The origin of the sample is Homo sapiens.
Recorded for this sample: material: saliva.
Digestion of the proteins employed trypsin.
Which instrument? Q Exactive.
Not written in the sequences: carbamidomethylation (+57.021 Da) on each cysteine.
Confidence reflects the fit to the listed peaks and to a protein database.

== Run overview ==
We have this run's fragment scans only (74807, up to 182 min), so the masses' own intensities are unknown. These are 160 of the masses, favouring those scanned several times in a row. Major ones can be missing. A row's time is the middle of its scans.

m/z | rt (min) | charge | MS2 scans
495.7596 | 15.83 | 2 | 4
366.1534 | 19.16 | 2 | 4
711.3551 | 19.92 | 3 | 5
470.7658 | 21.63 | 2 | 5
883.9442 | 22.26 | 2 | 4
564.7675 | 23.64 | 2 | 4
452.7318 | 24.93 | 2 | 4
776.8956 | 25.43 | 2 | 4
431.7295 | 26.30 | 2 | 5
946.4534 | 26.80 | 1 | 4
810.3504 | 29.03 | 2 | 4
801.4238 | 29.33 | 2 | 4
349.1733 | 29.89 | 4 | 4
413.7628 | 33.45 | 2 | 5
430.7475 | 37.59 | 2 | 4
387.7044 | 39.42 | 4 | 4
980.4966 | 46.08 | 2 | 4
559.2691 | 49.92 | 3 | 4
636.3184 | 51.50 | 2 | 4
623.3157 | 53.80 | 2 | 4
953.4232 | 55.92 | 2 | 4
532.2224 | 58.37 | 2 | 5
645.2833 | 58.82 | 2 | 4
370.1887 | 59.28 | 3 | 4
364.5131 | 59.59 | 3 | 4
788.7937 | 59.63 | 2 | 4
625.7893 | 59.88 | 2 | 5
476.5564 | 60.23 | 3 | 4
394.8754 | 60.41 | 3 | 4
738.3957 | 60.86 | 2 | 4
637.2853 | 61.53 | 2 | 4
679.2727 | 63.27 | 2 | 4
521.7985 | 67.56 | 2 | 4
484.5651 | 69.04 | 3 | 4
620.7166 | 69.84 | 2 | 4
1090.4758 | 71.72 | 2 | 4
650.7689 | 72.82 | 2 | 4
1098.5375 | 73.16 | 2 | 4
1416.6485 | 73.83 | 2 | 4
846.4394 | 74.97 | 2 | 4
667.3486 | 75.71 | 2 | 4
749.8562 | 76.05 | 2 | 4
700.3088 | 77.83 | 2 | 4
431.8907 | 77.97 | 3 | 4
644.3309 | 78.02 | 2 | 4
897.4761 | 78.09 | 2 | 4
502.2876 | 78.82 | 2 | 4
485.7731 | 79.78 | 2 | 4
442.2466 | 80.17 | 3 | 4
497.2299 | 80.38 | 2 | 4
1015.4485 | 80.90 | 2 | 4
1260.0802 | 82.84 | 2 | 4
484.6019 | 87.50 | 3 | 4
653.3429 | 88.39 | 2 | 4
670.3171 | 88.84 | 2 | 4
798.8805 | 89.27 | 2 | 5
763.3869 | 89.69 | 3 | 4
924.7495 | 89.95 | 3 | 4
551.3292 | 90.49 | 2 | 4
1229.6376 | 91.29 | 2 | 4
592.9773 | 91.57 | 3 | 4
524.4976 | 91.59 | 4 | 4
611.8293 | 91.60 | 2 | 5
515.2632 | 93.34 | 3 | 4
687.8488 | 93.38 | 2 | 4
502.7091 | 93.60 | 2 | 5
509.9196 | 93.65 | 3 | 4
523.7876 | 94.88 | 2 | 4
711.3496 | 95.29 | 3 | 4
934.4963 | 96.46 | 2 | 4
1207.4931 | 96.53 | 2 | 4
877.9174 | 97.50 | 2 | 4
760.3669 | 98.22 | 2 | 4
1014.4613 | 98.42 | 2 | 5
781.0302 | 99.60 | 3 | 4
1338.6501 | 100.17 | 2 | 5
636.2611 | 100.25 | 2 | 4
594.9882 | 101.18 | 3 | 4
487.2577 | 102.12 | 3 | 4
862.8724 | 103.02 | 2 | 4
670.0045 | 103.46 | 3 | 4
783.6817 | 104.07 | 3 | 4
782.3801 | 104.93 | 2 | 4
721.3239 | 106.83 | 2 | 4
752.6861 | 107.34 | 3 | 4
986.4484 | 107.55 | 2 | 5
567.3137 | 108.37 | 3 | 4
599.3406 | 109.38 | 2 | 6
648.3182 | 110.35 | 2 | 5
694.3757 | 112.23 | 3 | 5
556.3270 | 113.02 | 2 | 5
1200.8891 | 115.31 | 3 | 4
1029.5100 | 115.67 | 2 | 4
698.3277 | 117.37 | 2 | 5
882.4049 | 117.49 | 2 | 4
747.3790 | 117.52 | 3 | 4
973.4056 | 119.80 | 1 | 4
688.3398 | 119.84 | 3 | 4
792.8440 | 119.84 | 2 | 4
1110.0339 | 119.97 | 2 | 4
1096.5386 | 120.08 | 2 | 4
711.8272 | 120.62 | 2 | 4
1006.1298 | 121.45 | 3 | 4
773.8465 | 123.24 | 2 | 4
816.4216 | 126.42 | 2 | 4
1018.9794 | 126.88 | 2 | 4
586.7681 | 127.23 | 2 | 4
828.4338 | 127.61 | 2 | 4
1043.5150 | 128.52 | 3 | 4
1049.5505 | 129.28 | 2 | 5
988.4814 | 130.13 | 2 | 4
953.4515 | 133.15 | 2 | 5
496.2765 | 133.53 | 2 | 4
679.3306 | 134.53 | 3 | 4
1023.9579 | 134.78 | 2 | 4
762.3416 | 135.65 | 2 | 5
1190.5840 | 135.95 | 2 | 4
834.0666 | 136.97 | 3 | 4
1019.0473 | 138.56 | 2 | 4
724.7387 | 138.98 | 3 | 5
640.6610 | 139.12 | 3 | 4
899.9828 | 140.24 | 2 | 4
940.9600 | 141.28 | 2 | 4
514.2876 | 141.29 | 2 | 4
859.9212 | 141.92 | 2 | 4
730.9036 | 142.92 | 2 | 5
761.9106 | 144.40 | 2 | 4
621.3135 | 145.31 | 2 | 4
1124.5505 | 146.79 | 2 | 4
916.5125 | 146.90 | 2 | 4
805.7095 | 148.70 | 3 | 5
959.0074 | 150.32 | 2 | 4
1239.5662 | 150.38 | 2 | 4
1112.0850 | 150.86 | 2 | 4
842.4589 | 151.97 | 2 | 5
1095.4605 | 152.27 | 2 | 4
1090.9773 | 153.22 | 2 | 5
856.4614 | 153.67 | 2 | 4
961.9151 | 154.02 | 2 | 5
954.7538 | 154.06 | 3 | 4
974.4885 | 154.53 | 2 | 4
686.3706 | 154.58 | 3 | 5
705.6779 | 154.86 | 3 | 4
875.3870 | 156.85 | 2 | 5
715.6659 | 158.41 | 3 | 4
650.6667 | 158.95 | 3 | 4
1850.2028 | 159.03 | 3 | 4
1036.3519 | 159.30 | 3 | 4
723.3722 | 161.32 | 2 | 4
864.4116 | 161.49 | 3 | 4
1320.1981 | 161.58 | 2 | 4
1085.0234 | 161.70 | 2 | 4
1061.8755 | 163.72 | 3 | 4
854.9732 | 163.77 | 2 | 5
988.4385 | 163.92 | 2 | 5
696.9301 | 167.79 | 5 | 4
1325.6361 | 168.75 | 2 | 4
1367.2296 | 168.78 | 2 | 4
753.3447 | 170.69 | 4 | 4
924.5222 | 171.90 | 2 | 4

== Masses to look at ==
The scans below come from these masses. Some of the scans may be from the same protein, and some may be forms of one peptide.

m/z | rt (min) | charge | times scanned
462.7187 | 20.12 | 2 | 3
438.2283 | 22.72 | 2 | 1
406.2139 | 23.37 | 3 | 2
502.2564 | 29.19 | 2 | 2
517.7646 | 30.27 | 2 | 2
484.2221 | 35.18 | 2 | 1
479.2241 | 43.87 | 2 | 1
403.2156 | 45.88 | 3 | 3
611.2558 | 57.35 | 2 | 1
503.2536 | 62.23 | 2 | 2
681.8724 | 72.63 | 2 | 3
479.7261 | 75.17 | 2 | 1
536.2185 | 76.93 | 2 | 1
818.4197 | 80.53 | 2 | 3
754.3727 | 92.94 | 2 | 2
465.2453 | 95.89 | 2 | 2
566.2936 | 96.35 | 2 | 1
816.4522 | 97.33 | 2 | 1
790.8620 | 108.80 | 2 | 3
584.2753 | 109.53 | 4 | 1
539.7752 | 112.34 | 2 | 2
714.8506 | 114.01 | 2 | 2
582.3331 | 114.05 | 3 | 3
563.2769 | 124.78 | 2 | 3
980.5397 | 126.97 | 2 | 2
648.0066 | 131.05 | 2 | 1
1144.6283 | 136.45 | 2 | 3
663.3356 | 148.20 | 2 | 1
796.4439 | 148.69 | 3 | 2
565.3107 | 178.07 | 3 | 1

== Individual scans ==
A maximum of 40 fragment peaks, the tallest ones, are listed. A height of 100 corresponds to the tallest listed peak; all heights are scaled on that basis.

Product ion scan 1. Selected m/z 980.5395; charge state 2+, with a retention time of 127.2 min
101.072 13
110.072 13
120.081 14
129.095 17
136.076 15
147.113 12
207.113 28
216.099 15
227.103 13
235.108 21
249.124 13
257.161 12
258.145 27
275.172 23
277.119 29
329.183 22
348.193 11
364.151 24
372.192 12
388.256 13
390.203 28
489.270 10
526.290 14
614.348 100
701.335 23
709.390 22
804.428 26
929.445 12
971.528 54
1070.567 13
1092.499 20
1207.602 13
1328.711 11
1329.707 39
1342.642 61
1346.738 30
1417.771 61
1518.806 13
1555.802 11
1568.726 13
Peptide matches:
  QSLLTPLHVEIDPEIQK: high, 99%
Fragment ions: 147.113 (y1) | 275.172 (y2) | 388.256 (y3) | 614.348 (y5) | 1070.567 (y9) | 1417.771 (y12) | 709.390 (y12++) | 1518.806 (y13) | 216.099 (b2) | 329.183 (b3) | 1346.738 (b12) | 257.161 (y2-H2O) | 258.145 (y2-NH3) | 526.290 (b5-NH3) | 1328.711 (b12-H2O) | 1329.707 (b12-NH3) | 1555.802 (b14-NH3) | 101.072 (a1) | 971.528 (precursor-H2O++) | 227.103 (internal PE) | 110.072 (imm. H)

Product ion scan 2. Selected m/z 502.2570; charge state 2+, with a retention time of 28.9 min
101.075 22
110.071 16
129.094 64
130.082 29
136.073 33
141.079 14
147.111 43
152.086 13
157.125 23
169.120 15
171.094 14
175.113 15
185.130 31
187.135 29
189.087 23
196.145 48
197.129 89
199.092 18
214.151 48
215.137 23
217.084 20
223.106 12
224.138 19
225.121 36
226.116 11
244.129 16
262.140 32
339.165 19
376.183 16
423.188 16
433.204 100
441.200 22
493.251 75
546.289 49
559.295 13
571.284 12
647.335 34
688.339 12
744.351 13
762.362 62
Peptide matches:
  QLDTLGNDK: high, 99%
Fragment ions: 147.111 (y1) | 262.140 (y2) | 376.183 (y3) | 433.204 (y4) | 546.289 (y5) | 647.335 (y6) | 762.362 (y7) | 244.129 (y2-H2O) | 744.351 (y7-H2O) | 224.138 (b2-H2O) | 225.121 (b2-NH3) | 339.165 (b3-H2O) | 441.200 (b4-NH3) | 493.251 (precursor-H2O++) | 197.129 (internal TL-H2O) | 215.137 (internal TL)

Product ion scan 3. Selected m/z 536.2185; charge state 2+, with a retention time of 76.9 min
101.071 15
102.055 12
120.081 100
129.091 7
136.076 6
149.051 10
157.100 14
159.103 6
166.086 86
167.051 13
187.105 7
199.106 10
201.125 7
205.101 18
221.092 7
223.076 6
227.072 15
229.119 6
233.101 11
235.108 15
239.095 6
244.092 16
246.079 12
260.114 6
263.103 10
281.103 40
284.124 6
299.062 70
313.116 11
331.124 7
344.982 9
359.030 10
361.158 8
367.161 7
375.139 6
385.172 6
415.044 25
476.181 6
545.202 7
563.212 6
Peptide matches:
  TMQDSVEDF: high, 98%
Fragment ions: 166.086 (y1) | 361.158 (b3) | 476.181 (b4) | 563.212 (b5) | 263.103 (y2-H2O) | 545.202 (b5-H2O) | 205.101 (a2) | 313.116 (internal QDS-H2O) | 331.124 (internal QDS) | 101.071 (imm. Q) | 102.055 (imm. E) | 120.081 (imm. F)

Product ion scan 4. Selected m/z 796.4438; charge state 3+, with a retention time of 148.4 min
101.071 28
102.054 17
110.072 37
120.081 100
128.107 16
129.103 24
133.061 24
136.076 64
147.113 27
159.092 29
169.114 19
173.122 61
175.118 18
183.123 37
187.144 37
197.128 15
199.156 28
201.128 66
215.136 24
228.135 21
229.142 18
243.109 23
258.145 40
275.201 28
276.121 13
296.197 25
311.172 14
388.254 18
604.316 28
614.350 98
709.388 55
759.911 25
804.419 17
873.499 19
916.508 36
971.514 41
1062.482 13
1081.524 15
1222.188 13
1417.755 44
Compared with scan 1, this peptide measures about 427.25 Da heavier. The peaks in common include that scan's y1, y3, y5, y12 and y12++.
Peptide matches:
  VTINQSLLTPLHVEIDPEIQK: fairly high, 90%
Fragment ions: 147.113 (y1) | 388.254 (y3) | 614.350 (y5) | 971.514 (y8) | 604.316 (y10++) | 1417.755 (y12) | 709.388 (y12++) | 759.911 (y13++) | 916.508 (y16++) | 129.103 (y1-H2O) | 258.145 (y2-NH3) | 296.197 (b3-H2O) | 101.071 (imm. Q) | 102.054 (imm. E) | 110.072 (imm. H)

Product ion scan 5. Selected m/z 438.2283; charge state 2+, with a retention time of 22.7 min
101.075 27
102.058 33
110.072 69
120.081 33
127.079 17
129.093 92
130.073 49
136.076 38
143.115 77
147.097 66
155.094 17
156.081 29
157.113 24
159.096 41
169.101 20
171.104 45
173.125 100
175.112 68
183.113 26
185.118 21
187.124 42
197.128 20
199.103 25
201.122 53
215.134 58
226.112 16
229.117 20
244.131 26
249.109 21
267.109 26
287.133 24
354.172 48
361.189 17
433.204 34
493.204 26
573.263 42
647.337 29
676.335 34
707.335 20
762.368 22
Peptide matches:
  LDTLGNDK: low, 50%
Fragment ions: 433.204 (y4) | 647.337 (y6) | 762.368 (y7) | 229.117 (b2) | 244.131 (y2-H2O) | 201.122 (a2)

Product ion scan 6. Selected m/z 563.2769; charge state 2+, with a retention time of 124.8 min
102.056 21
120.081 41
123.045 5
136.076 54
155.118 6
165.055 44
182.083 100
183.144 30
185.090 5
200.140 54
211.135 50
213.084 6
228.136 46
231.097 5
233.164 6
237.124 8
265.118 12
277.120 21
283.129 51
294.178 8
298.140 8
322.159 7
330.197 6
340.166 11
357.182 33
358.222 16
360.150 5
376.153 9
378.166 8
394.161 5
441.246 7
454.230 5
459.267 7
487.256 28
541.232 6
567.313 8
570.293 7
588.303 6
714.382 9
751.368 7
Peptide matches:
  NLEPLFETY: high, 99%
Fragment ions: 182.083 (y1) | 283.129 (y2) | 228.136 (b2) | 357.182 (b3) | 454.230 (b4) | 567.313 (b5) | 714.382 (b6) | 265.118 (y2-H2O) | 394.161 (y3-H2O) | 541.232 (y4-H2O) | 751.368 (y6-H2O) | 200.140 (a2) | 231.097 (internal ET) | 277.120 (internal FE) | 378.166 (internal FET) | 487.256 (internal EPLF) | 588.303 (internal PLFET) | 102.056 (imm. E) | 120.081 (imm. F) | 136.076 (imm. Y)

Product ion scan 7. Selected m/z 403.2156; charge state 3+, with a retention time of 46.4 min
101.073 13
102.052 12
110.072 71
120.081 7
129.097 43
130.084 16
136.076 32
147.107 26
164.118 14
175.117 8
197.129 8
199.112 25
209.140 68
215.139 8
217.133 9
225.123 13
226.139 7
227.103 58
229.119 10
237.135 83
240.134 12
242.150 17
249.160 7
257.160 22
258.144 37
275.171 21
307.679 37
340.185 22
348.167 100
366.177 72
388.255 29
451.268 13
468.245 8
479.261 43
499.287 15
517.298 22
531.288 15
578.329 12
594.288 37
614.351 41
Relative to scan 1, this peptide measures about 752.44 Da lighter. Shared peaks include scan 1's y2, y3 and y5. Moved by the same mass: that scan's b12 to 594.288 (b5 here).
Peptide matches:
  HVEIDPEIQK: high, 99%
Fragment ions: 275.171 (y2) | 388.255 (y3) | 517.298 (y4) | 614.351 (y5) | 307.679 (y5++) | 237.135 (b2) | 366.177 (b3) | 479.261 (b4) | 240.134 (b4++) | 594.288 (b5) | 130.084 (y1-NH3) | 257.160 (y2-H2O) | 258.144 (y2-NH3) | 499.287 (y4-H2O) | 348.167 (b3-H2O) | 209.140 (a2) | 451.268 (a4) | 227.103 (internal PE) | 229.119 (internal VE) | 242.150 (internal IQ) | 340.185 (internal PEI) | 468.245 (internal PEIQ) | 110.072 (imm. H)

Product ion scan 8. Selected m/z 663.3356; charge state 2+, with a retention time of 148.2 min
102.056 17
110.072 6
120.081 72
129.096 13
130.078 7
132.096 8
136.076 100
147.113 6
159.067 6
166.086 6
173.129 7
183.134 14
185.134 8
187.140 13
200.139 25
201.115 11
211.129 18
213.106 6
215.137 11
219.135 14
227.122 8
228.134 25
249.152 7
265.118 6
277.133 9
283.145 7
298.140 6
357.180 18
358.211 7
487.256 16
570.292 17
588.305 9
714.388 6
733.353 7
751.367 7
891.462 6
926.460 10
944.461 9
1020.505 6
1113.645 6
Compared with scan 6, the neutral mass is about 200.12 Da heavier. Recurring here: scan 6's b2, b3 and b6.
Peptide matches:
  NLEPLFETYLS: high, 99%
Fragment ions: 219.135 (y2) | 228.134 (b2) | 357.180 (b3) | 714.388 (b6) | 944.461 (b8) | 926.460 (b8-H2O) | 200.139 (a2) | 265.118 (internal TY) | 487.256 (internal EPLF) | 588.305 (internal PLFET) | 751.367 (internal PLFETY) | 102.056 (imm. E) | 120.081 (imm. F) | 136.076 (imm. Y)

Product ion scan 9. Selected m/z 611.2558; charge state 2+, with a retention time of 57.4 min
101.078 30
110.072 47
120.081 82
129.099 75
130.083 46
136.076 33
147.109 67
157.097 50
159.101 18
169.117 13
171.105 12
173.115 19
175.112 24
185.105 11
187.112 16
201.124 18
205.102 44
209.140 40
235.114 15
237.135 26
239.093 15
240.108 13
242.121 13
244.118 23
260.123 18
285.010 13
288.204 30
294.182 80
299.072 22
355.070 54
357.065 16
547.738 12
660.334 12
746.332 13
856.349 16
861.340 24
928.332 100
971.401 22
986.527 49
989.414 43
Peptide matches: not identified

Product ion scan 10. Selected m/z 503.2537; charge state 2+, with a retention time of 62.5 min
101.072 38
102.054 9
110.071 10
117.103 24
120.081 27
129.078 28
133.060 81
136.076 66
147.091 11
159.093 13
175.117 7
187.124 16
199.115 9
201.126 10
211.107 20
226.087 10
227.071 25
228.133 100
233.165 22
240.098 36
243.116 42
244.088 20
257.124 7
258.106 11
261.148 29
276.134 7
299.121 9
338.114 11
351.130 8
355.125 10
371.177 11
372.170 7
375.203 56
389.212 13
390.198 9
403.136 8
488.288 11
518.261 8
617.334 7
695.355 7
Peptide matches:
  VQFLEQQN: fairly high, 95%
Fragment ions: 133.060 (y1) | 228.133 (b2) | 375.203 (b3) | 488.288 (b4) | 617.334 (b5) | 211.107 (b2-NH3) | 518.261 (internal QFLE) | 101.072 (imm. Q) | 102.054 (imm. E) | 120.081 (imm. F)

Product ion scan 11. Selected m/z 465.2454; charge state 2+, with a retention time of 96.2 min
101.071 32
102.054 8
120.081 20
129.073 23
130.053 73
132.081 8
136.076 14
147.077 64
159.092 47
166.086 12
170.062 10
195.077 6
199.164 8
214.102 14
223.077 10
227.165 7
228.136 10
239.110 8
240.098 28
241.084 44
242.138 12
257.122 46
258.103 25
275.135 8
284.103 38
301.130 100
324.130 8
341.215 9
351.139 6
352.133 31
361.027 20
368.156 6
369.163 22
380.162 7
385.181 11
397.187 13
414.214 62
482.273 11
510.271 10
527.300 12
Peptide matches:
  WNLLQQQ: high, 98%
Fragment ions: 147.077 (y1) | 275.135 (y2) | 301.130 (b2) | 414.214 (b3) | 527.300 (b4) | 257.122 (y2-H2O) | 385.181 (y3-H2O) | 284.103 (b2-NH3) | 397.187 (b3-NH3) | 510.271 (b4-NH3) | 101.071 (imm. Q) | 159.092 (imm. W)

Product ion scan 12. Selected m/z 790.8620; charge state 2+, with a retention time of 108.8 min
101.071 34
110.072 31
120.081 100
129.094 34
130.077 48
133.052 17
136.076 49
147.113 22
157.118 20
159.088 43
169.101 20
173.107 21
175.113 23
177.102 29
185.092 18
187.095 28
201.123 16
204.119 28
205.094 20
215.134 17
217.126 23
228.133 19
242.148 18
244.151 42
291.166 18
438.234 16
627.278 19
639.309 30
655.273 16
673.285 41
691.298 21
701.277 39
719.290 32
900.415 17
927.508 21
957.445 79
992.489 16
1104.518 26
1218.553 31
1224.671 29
Peptide matches:
  GFGTGGFGGGFGGSFSGK: high, 99%
Fragment ions: 147.113 (y1) | 291.166 (y3) | 438.234 (y4) | 639.309 (y7) | 900.415 (y10) | 957.445 (y11) | 1104.518 (y12) | 1218.553 (y14) | 205.094 (b2) | 177.102 (a2) | 120.081 (imm. F)

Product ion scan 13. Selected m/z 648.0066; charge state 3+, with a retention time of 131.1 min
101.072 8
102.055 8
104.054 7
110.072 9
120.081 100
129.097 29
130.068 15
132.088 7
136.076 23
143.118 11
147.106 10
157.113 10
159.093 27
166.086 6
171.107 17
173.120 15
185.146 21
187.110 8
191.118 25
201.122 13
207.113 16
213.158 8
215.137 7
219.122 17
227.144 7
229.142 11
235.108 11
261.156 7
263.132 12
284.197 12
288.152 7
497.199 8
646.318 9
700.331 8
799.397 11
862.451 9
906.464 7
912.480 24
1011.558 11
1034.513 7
Peptide matches:
  FASFIDKVQFLEQQNK: fairly high, 90%
Fragment ions: 261.156 (y2) | 646.318 (y5) | 906.464 (y7) | 1034.513 (y8) | 862.451 (y14++) | 191.118 (a2) | 101.072 (imm. Q) | 102.055 (imm. E) | 120.081 (imm. F)

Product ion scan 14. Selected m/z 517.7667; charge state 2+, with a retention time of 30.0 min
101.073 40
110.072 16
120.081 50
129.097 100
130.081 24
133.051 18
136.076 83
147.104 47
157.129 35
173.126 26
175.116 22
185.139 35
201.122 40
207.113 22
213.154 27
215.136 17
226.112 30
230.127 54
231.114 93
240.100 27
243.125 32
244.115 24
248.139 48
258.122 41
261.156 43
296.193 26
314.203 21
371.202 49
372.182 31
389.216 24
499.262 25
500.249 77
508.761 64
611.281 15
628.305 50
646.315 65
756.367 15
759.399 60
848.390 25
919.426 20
Peptide matches:
  QFLEQQNK: fairly high, 95%
Fragment ions: 261.156 (y2) | 759.399 (y6) | 389.216 (b3) | 646.315 (b5) | 372.182 (y3-NH3) | 499.262 (y4-H2O) | 258.122 (b2-H2O) | 371.202 (b3-H2O) | 500.249 (b4-H2O) | 628.305 (b5-H2O) | 756.367 (b6-H2O) | 248.139 (a2) | 508.761 (precursor-H2O++) | 120.081 (imm. F)

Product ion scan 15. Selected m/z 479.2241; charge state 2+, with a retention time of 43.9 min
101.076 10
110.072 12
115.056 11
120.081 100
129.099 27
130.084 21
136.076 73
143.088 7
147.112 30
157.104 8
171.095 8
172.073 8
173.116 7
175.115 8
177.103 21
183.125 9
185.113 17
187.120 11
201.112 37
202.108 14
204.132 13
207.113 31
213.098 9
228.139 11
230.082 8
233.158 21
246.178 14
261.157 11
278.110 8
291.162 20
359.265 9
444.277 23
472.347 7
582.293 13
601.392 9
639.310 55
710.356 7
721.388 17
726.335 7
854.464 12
Compared with scan 12, the neutral mass is about 623.28 Da lighter. The peaks in common include that scan's y1, y3 and y7.
Peptide matches:
  GGGFGGSFSGK: high, 99%
Fragment ions: 147.112 (y1) | 204.132 (y2) | 291.162 (y3) | 582.293 (y6) | 639.310 (y7) | 172.073 (b3) | 130.084 (y1-NH3) | 120.081 (imm. F)

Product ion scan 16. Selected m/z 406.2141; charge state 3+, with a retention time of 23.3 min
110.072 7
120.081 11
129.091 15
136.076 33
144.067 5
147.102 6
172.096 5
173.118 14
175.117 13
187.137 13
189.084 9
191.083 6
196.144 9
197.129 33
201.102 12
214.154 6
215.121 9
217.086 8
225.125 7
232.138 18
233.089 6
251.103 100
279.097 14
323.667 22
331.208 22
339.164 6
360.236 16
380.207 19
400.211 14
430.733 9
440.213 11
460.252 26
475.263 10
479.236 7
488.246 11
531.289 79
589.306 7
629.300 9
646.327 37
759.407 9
Compared with scan 2, this peptide measures about 213.12 Da heavier. Moved by the same mass: that scan's y1 to 360.236 (y3 here), y2 to 475.263 (y4 here), y3 to 589.306 (y5 here), y4 to 646.327 (y6 here), y5 to 759.407 (y7 here).
Peptide matches:
  QLDTLGNDKGR: high, 99%
Fragment ions: 175.117 (y1) | 232.138 (y2) | 360.236 (y3) | 475.263 (y4) | 589.306 (y5) | 646.327 (y6) | 323.667 (y6++) | 759.407 (y7) | 380.207 (y7++) | 430.733 (y8++) | 488.246 (y9++) | 629.300 (y6-NH3) | 479.236 (y9-H2O++) | 225.125 (b2-NH3) | 339.164 (b3-H2O) | 440.213 (b4-H2O) | 214.154 (a2) | 400.211 (precursor-H2O+++)

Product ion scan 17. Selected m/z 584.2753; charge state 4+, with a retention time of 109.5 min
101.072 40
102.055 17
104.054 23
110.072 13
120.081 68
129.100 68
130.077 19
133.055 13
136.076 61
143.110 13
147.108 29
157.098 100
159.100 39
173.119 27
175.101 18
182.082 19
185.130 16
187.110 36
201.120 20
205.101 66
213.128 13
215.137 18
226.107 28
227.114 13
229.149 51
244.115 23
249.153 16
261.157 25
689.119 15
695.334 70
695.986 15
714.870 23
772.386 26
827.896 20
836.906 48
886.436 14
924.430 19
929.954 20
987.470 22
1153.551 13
Peptide matches:
  TMQDSVEDFKTKYEEEINK: high, 99%
Fragment ions: 261.157 (y2) | 924.430 (y7) | 714.870 (y11++) | 772.386 (y12++) | 836.906 (y13++) | 886.436 (y14++) | 929.954 (y15++) | 987.470 (y16++) | 827.896 (y13-H2O++) | 205.101 (a2) | 101.072 (imm. Q) | 102.055 (imm. E) | 104.054 (imm. M) | 120.081 (imm. F) | 136.076 (imm. Y)

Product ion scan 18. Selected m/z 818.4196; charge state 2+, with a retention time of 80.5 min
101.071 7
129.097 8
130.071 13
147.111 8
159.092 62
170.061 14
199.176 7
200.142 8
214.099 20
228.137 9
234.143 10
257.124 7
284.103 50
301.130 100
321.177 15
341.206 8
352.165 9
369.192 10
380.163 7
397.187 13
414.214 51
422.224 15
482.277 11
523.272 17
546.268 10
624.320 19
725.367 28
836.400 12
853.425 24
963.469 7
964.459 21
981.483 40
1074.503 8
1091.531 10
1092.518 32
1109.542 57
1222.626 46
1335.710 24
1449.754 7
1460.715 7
Relative to scan 11, this peptide measures about 706.35 Da heavier. Shared peaks include scan 11's b2 and b3. Moved by the same mass: that scan's y1 to 853.425 (y8 here), y2 to 981.483 (y9 here).
Peptide matches:
  WNLLQQQTTTTSSK: high, 99%
Fragment ions: 147.111 (y1) | 234.143 (y2) | 321.177 (y3) | 422.224 (y4) | 523.272 (y5) | 624.320 (y6) | 725.367 (y7) | 853.425 (y8) | 981.483 (y9) | 1109.542 (y10) | 1222.626 (y11) | 1335.710 (y12) | 1449.754 (y13) | 301.130 (b2) | 414.214 (b3) | 836.400 (y8-NH3) | 963.469 (y9-H2O) | 964.459 (y9-NH3) | 1091.531 (y10-H2O) | 1092.518 (y10-NH3) | 546.268 (y10-H2O++) | 284.103 (b2-NH3) | 397.187 (b3-NH3) | 257.124 (internal QQ) | 101.071 (imm. Q) | 159.092 (imm. W)

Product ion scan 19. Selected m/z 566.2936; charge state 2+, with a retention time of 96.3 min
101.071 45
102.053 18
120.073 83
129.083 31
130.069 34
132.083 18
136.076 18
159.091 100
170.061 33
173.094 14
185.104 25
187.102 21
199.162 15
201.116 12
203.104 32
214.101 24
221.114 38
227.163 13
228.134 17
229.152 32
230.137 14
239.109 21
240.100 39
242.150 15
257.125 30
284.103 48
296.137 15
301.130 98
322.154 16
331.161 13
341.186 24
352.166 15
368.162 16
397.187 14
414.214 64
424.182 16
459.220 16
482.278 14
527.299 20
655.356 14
Relative to scan 11, the neutral mass is about 202.10 Da heavier. Recurring here: that scan's b2, b3 and b4.
Peptide matches:
  WNLLQQQTT: high, 99%
Fragment ions: 221.114 (y2) | 301.130 (b2) | 414.214 (b3) | 527.299 (b4) | 655.356 (b5) | 102.053 (y1-H2O) | 203.104 (y2-H2O) | 331.161 (y3-H2O) | 459.220 (y4-H2O) | 284.103 (b2-NH3) | 397.187 (b3-NH3) | 228.134 (internal NL) | 242.150 (internal LQ) | 257.125 (internal QQ) | 101.071 (imm. Q) | 159.091 (imm. W)

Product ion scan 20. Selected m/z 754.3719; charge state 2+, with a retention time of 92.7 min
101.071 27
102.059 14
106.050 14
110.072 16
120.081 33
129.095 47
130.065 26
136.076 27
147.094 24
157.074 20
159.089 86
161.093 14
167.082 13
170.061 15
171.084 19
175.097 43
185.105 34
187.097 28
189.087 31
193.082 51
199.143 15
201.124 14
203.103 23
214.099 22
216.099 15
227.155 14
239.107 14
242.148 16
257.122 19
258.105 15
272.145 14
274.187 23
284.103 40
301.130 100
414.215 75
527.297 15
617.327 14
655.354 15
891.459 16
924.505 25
Against scan 18, this peptide measures about 128.10 Da lighter. Shared peaks include that scan's b2 and b3. Moved by the same mass: scan 18's y2 to 106.050 (y1 here), y3 to 193.082 (y2 here).
Peptide matches:
  WNLLQQQTTTTSS: high, 99%
Fragment ions: 106.050 (y1) | 193.082 (y2) | 301.130 (b2) | 414.215 (b3) | 527.297 (b4) | 655.354 (b5) | 284.103 (b2-NH3) | 101.071 (imm. Q) | 159.089 (imm. W)

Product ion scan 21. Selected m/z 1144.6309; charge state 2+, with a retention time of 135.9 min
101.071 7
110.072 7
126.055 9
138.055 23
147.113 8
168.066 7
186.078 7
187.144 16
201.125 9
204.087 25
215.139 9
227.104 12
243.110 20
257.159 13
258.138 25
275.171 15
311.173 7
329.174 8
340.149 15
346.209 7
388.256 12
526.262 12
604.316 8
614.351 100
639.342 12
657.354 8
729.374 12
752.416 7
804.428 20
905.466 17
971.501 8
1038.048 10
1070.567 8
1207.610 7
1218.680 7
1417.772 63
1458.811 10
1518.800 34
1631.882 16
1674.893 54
Compared with scan 4, the neutral mass is about 99.06 Da lighter. Recurring here: that scan's y1, y3, y5, y8, y10++ and y12.
Peptide matches:
  TINQSLLTPLHVEIDPEIQK: high, 99%
Fragment ions: 147.113 (y1) | 275.171 (y2) | 388.256 (y3) | 614.351 (y5) | 729.374 (y6) | 971.501 (y8) | 1070.567 (y9) | 1207.610 (y10) | 604.316 (y10++) | 1417.772 (y12) | 1518.800 (y13) | 1631.882 (y14) | 215.139 (b2) | 657.354 (b6) | 1218.680 (b11) | 1674.893 (b15) | 257.159 (y2-H2O) | 311.173 (b3-H2O) | 526.262 (b5-H2O) | 639.342 (b6-H2O) | 752.416 (b7-H2O) | 187.144 (a2) | 201.125 (internal SL) | 227.104 (internal PE) | 243.110 (internal NQ) | 101.071 (imm. Q) | 110.072 (imm. H)

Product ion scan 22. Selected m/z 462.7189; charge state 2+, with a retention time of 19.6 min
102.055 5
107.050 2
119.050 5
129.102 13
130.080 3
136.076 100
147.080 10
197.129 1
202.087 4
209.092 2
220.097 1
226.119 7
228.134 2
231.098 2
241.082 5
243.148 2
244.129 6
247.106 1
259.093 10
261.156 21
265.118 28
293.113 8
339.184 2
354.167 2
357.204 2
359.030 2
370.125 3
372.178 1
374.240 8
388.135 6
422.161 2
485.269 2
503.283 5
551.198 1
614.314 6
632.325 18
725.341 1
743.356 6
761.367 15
Peptide matches:
  YEEEINK: high, 99%
Fragment ions: 261.156 (y2) | 374.240 (y3) | 503.283 (y4) | 632.325 (y5) | 761.367 (y6) | 293.113 (b2) | 422.161 (b3) | 551.198 (b4) | 129.102 (y1-H2O) | 244.129 (y2-NH3) | 485.269 (y4-H2O) | 614.314 (y5-H2O) | 743.356 (y6-H2O) | 372.178 (y6-H2O++) | 265.118 (a2) | 228.134 (internal IN) | 231.098 (internal EE-CO) | 241.082 (internal EE-H2O) | 259.093 (internal EE) | 370.125 (internal EEE-H2O) | 388.135 (internal EEE) | 102.055 (imm. E) | 136.076 (imm. Y)

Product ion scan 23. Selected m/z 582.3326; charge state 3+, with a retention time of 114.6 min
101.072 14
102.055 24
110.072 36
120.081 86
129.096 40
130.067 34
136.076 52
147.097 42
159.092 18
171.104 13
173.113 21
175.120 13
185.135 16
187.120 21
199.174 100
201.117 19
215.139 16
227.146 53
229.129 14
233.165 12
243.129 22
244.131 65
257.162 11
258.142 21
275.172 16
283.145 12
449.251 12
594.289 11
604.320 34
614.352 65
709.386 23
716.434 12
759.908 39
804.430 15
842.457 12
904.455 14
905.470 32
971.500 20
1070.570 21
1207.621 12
Compared with scan 1, this peptide measures about 215.09 Da lighter. Shared peaks include that scan's y2, y5, y9 and y12++.
Peptide matches:
  LLTPLHVEIDPEIQK: high, 99%
Fragment ions: 275.172 (y2) | 614.352 (y5) | 842.457 (y7) | 971.500 (y8) | 1070.570 (y9) | 1207.621 (y10) | 604.320 (y10++) | 709.386 (y12++) | 759.908 (y13++) | 257.162 (y2-H2O) | 258.142 (y2-NH3) | 449.251 (internal TPLH) | 101.072 (imm. Q) | 102.055 (imm. E) | 110.072 (imm. H)

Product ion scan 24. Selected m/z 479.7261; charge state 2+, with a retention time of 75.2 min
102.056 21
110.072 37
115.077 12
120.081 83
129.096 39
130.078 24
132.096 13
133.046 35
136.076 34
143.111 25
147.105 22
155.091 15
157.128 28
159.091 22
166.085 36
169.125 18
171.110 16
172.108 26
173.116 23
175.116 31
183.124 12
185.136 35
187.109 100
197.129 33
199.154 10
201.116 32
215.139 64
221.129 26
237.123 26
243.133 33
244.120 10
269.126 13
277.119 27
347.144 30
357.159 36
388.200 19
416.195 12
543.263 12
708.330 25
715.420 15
Peptide matches:
  GGPGFPVCPA: medium, 75%
Fragment ions: 187.109 (y2) | 347.144 (y3) | 543.263 (y5) | 269.126 (b4) | 416.195 (b5) | 388.200 (a5) | 357.159 (internal PVC) | 120.081 (imm. F)

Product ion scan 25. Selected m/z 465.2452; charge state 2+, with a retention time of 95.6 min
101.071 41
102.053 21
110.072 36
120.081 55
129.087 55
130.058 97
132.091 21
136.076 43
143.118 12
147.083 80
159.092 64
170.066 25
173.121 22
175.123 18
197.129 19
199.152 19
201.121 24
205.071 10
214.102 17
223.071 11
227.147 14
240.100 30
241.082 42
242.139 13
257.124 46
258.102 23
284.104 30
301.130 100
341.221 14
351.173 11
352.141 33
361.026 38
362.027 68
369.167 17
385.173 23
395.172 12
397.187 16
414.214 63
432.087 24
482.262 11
Peptide matches: unassigned

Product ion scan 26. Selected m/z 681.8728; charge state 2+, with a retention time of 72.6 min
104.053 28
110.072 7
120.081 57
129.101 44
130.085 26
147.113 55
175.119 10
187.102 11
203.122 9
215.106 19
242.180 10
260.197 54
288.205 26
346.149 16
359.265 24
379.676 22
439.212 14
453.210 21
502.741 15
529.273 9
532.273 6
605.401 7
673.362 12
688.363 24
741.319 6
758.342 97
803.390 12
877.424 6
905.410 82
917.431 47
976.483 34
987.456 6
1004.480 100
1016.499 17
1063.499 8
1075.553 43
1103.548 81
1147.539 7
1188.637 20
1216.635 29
Peptide matches:
  RTAAENDFVVLK: high, 99%
Fragment ions: 147.113 (y1) | 260.197 (y2) | 359.265 (y3) | 605.401 (y5) | 529.273 (b5) | 758.342 (b7) | 379.676 (b7++) | 905.410 (b8) | 453.210 (b8++) | 1004.480 (b9) | 502.741 (b9++) | 1103.548 (b10) | 1216.635 (b11) | 129.101 (y1-H2O) | 130.085 (y1-NH3) | 1188.637 (y11-H2O) | 741.319 (b7-NH3) | 987.456 (b9-NH3) | 976.483 (a9) | 1075.553 (a10) | 673.362 (precursor-NH3++) | 120.081 (imm. F)

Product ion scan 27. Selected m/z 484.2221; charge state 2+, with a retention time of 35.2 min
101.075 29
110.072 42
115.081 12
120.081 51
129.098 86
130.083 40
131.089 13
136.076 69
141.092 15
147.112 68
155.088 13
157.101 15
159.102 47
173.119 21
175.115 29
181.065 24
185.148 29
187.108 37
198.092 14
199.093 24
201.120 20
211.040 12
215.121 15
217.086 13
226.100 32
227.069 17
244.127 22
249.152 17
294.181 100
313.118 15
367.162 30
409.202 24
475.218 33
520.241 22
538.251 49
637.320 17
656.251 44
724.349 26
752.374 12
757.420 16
Peptide matches:
  QDSVEDFK: high, 99%
Fragment ions: 147.112 (y1) | 294.181 (y2) | 409.202 (y3) | 538.251 (y4) | 637.320 (y5) | 724.349 (y6) | 520.241 (y4-H2O) | 227.069 (b2-NH3) | 313.118 (b3-H2O) | 656.251 (b6-H2O) | 475.218 (precursor-H2O++) | 120.081 (imm. F)

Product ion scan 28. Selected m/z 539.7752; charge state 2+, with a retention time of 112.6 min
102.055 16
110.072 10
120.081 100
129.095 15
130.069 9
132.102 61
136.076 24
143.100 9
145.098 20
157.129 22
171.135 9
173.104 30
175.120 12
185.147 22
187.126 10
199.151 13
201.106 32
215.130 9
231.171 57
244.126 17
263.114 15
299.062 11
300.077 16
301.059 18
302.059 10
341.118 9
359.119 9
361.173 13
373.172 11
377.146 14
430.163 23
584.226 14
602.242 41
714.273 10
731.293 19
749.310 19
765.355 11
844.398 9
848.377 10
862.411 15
Peptide matches:
  TAAENDFVVL: high, 99%
Fragment ions: 132.102 (y1) | 231.171 (y2) | 244.126 (b3) | 373.172 (b4) | 602.242 (b6) | 749.310 (b7) | 848.377 (b8) | 584.226 (b6-H2O) | 731.293 (b7-H2O) | 145.098 (a2) | 359.119 (internal END) | 377.146 (internal NDF) | 102.055 (imm. E) | 120.081 (imm. F)

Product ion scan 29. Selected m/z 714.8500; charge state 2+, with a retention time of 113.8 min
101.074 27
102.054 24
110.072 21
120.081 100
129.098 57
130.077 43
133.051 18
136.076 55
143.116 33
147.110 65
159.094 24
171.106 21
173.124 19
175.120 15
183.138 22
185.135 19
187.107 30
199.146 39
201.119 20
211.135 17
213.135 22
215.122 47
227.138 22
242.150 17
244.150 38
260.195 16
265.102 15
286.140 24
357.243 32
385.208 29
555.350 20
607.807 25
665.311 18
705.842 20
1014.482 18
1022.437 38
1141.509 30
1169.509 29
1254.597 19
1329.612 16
Peptide matches:
  VDSLNDEINFLK plus a sodium ion in place of a proton (+21.982 Da), site not determined: fairly high, 90%
Fragment ions: 147.110 (y1) | 260.195 (y2) | 1014.482 (y8) | 607.807 (y10++) | 1329.612 (y11) | 665.311 (y11++) | 1022.437 (b9) | 1169.509 (b10) | 187.107 (a2) | 1141.509 (a10) | 705.842 (precursor-H2O++) | 120.081 (imm. F)

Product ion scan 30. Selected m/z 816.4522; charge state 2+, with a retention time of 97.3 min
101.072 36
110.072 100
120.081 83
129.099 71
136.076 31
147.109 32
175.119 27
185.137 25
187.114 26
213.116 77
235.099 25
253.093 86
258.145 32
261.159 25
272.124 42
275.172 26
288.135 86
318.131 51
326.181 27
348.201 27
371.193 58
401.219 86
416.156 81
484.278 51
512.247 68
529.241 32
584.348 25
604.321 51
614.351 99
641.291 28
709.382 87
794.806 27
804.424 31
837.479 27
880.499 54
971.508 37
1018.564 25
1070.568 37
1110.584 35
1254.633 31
Compared with scan 23, this peptide measures about 113.09 Da lighter. The peaks in common include scan 23's y2, y5, y8, y9, y10++ and y12++.
Peptide matches:
  LTPLHVEIDPEIQK: fairly high, 90%
Fragment ions: 275.172 (y2) | 614.351 (y5) | 971.508 (y8) | 1070.568 (y9) | 604.321 (y10++) | 709.382 (y12++) | 1018.564 (b9) | 258.145 (y2-NH3) | 348.201 (internal PLH) | 371.193 (internal EIQ) | 101.072 (imm. Q) | 110.072 (imm. H)

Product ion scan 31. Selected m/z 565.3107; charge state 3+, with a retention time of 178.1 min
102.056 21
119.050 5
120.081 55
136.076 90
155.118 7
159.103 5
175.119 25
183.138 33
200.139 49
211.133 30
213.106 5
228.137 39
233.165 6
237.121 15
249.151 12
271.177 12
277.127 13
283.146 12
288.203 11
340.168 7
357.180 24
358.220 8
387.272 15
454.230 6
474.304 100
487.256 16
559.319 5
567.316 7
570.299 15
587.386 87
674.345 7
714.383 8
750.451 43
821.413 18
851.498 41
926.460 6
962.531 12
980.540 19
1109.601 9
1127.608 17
Relative to scan 8, the neutral mass is about 368.25 Da heavier. Recurring here: that scan's b2, b3 and b6. Moved by the same mass: scan 8's y2 to 587.386 (y5 here).
Peptide matches:
  NLEPLFETYLSVLR: high, 99%
Fragment ions: 175.119 (y1) | 288.203 (y2) | 387.272 (y3) | 474.304 (y4) | 587.386 (y5) | 750.451 (y6) | 851.498 (y7) | 980.540 (y8) | 1127.608 (y9) | 228.137 (b2) | 357.180 (b3) | 454.230 (b4) | 567.316 (b5) | 714.383 (b6) | 271.177 (y2-NH3) | 962.531 (y8-H2O) | 1109.601 (y9-H2O) | 926.460 (b8-H2O) | 200.139 (a2) | 487.256 (internal EPLF) | 102.056 (imm. E) | 120.081 (imm. F) | 136.076 (imm. Y)

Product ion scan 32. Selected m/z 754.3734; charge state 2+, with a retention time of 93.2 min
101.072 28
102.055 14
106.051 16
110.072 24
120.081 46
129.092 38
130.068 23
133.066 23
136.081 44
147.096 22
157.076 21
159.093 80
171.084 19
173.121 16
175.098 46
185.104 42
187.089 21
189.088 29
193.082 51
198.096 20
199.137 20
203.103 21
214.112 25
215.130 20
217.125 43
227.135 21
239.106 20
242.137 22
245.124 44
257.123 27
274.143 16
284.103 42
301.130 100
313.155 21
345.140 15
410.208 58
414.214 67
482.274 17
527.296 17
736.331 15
The same precursor as scan 20. Recurring here: scan 20's b2, b3, b4, y1 and y2.
Peptide matches:
  WNLLQQQTTTTSS: medium, 80%
Fragment ions: 106.051 (y1) | 193.082 (y2) | 301.130 (b2) | 414.214 (b3) | 527.296 (b4) | 284.103 (b2-NH3) | 101.072 (imm. Q) | 159.093 (imm. W)

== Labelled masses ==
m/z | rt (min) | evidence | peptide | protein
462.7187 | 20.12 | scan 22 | YEEEINK | KRT4 (or a close relative)
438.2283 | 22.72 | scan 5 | LDTLGNDK (only a guess) | KRT4 (or a close relative), if the peptide is right
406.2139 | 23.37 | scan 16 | QLDTLGNDKGR | KRT4 (or a close relative)
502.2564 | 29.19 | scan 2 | QLDTLGNDK | KRT4 (or a close relative)
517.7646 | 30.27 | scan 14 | QFLEQQNK | KRT4 (or a close relative)
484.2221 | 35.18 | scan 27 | QDSVEDFK | KRT4 (or a close relative)
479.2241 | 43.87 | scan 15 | GGGFGGSFSGK | KRT4 (or a close relative)
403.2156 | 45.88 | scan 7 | HVEIDPEIQK | KRT4 (or a close relative)
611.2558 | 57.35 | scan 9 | unknown | -
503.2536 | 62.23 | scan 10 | VQFLEQQN | KRT4 (or a close relative)
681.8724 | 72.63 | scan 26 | RTAAENDFVVLK | KRT4 (or a close relative)
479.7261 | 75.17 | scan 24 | GGPGFPVCPA (uncertain) | KRT4 (or a close relative), if the peptide is right
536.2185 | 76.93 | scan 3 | TMQDSVEDF | KRT4 (or a close relative)
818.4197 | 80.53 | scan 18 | WNLLQQQTTTTSSK | KRT4 (or a close relative)
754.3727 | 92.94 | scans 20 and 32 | WNLLQQQTTTTSS | KRT4 (or a close relative)
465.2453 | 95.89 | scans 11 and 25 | WNLLQQQ | KRT4 (or a close relative)
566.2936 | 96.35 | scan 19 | WNLLQQQTT | KRT4 (or a close relative)
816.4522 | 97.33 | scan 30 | LTPLHVEIDPEIQK | KRT4 (or a close relative)
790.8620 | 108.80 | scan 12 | GFGTGGFGGGFGGSFSGK | KRT4 (or a close relative)
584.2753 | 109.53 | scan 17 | TMQDSVEDFKTKYEEEINK | KRT4 (or a close relative)
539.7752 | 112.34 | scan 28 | TAAENDFVVL | KRT4 (or a close relative)
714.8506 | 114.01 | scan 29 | VDSLNDEINFLK and a sodium ion in place of a proton (+21.982 Da), position not fixed by the fragments | KRT4 (or a close relative)
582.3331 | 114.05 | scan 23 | LLTPLHVEIDPEIQK | KRT4 (or a close relative)
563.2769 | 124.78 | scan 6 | NLEPLFETY | KRT4 (or a close relative)
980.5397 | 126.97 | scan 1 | QSLLTPLHVEIDPEIQK | KRT4 (or a close relative)
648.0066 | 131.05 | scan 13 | FASFIDKVQFLEQQNK | KRT4 (or a close relative)
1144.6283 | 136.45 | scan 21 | TINQSLLTPLHVEIDPEIQK | KRT4 (or a close relative)
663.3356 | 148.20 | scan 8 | NLEPLFETYLS | KRT4 (or a close relative)
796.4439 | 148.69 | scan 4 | VTINQSLLTPLHVEIDPEIQK | KRT4 (or a close relative)
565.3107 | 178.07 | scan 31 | NLEPLFETYLSVLR | KRT4 (or a close relative)

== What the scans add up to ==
- Scans 1, 2, 3, 4, 6, 7, 8, 10, 11, 12, 13, 14, 15, 16, 17, 18, 19, 20, 21, 22, 23, 26, 27, 28, 29, 30 and 31: 27 peptides of Keratin, type II cytoskeletal 4 (KRT4, P19013). These scans cover residues 79-96, 112-132, 148-163, 169-196, 198-208, 215-245 and 262-273 of its 520 residues. 2 of the peptides could also come from a close relative. Scans 5, 24 and 32 may belong here too.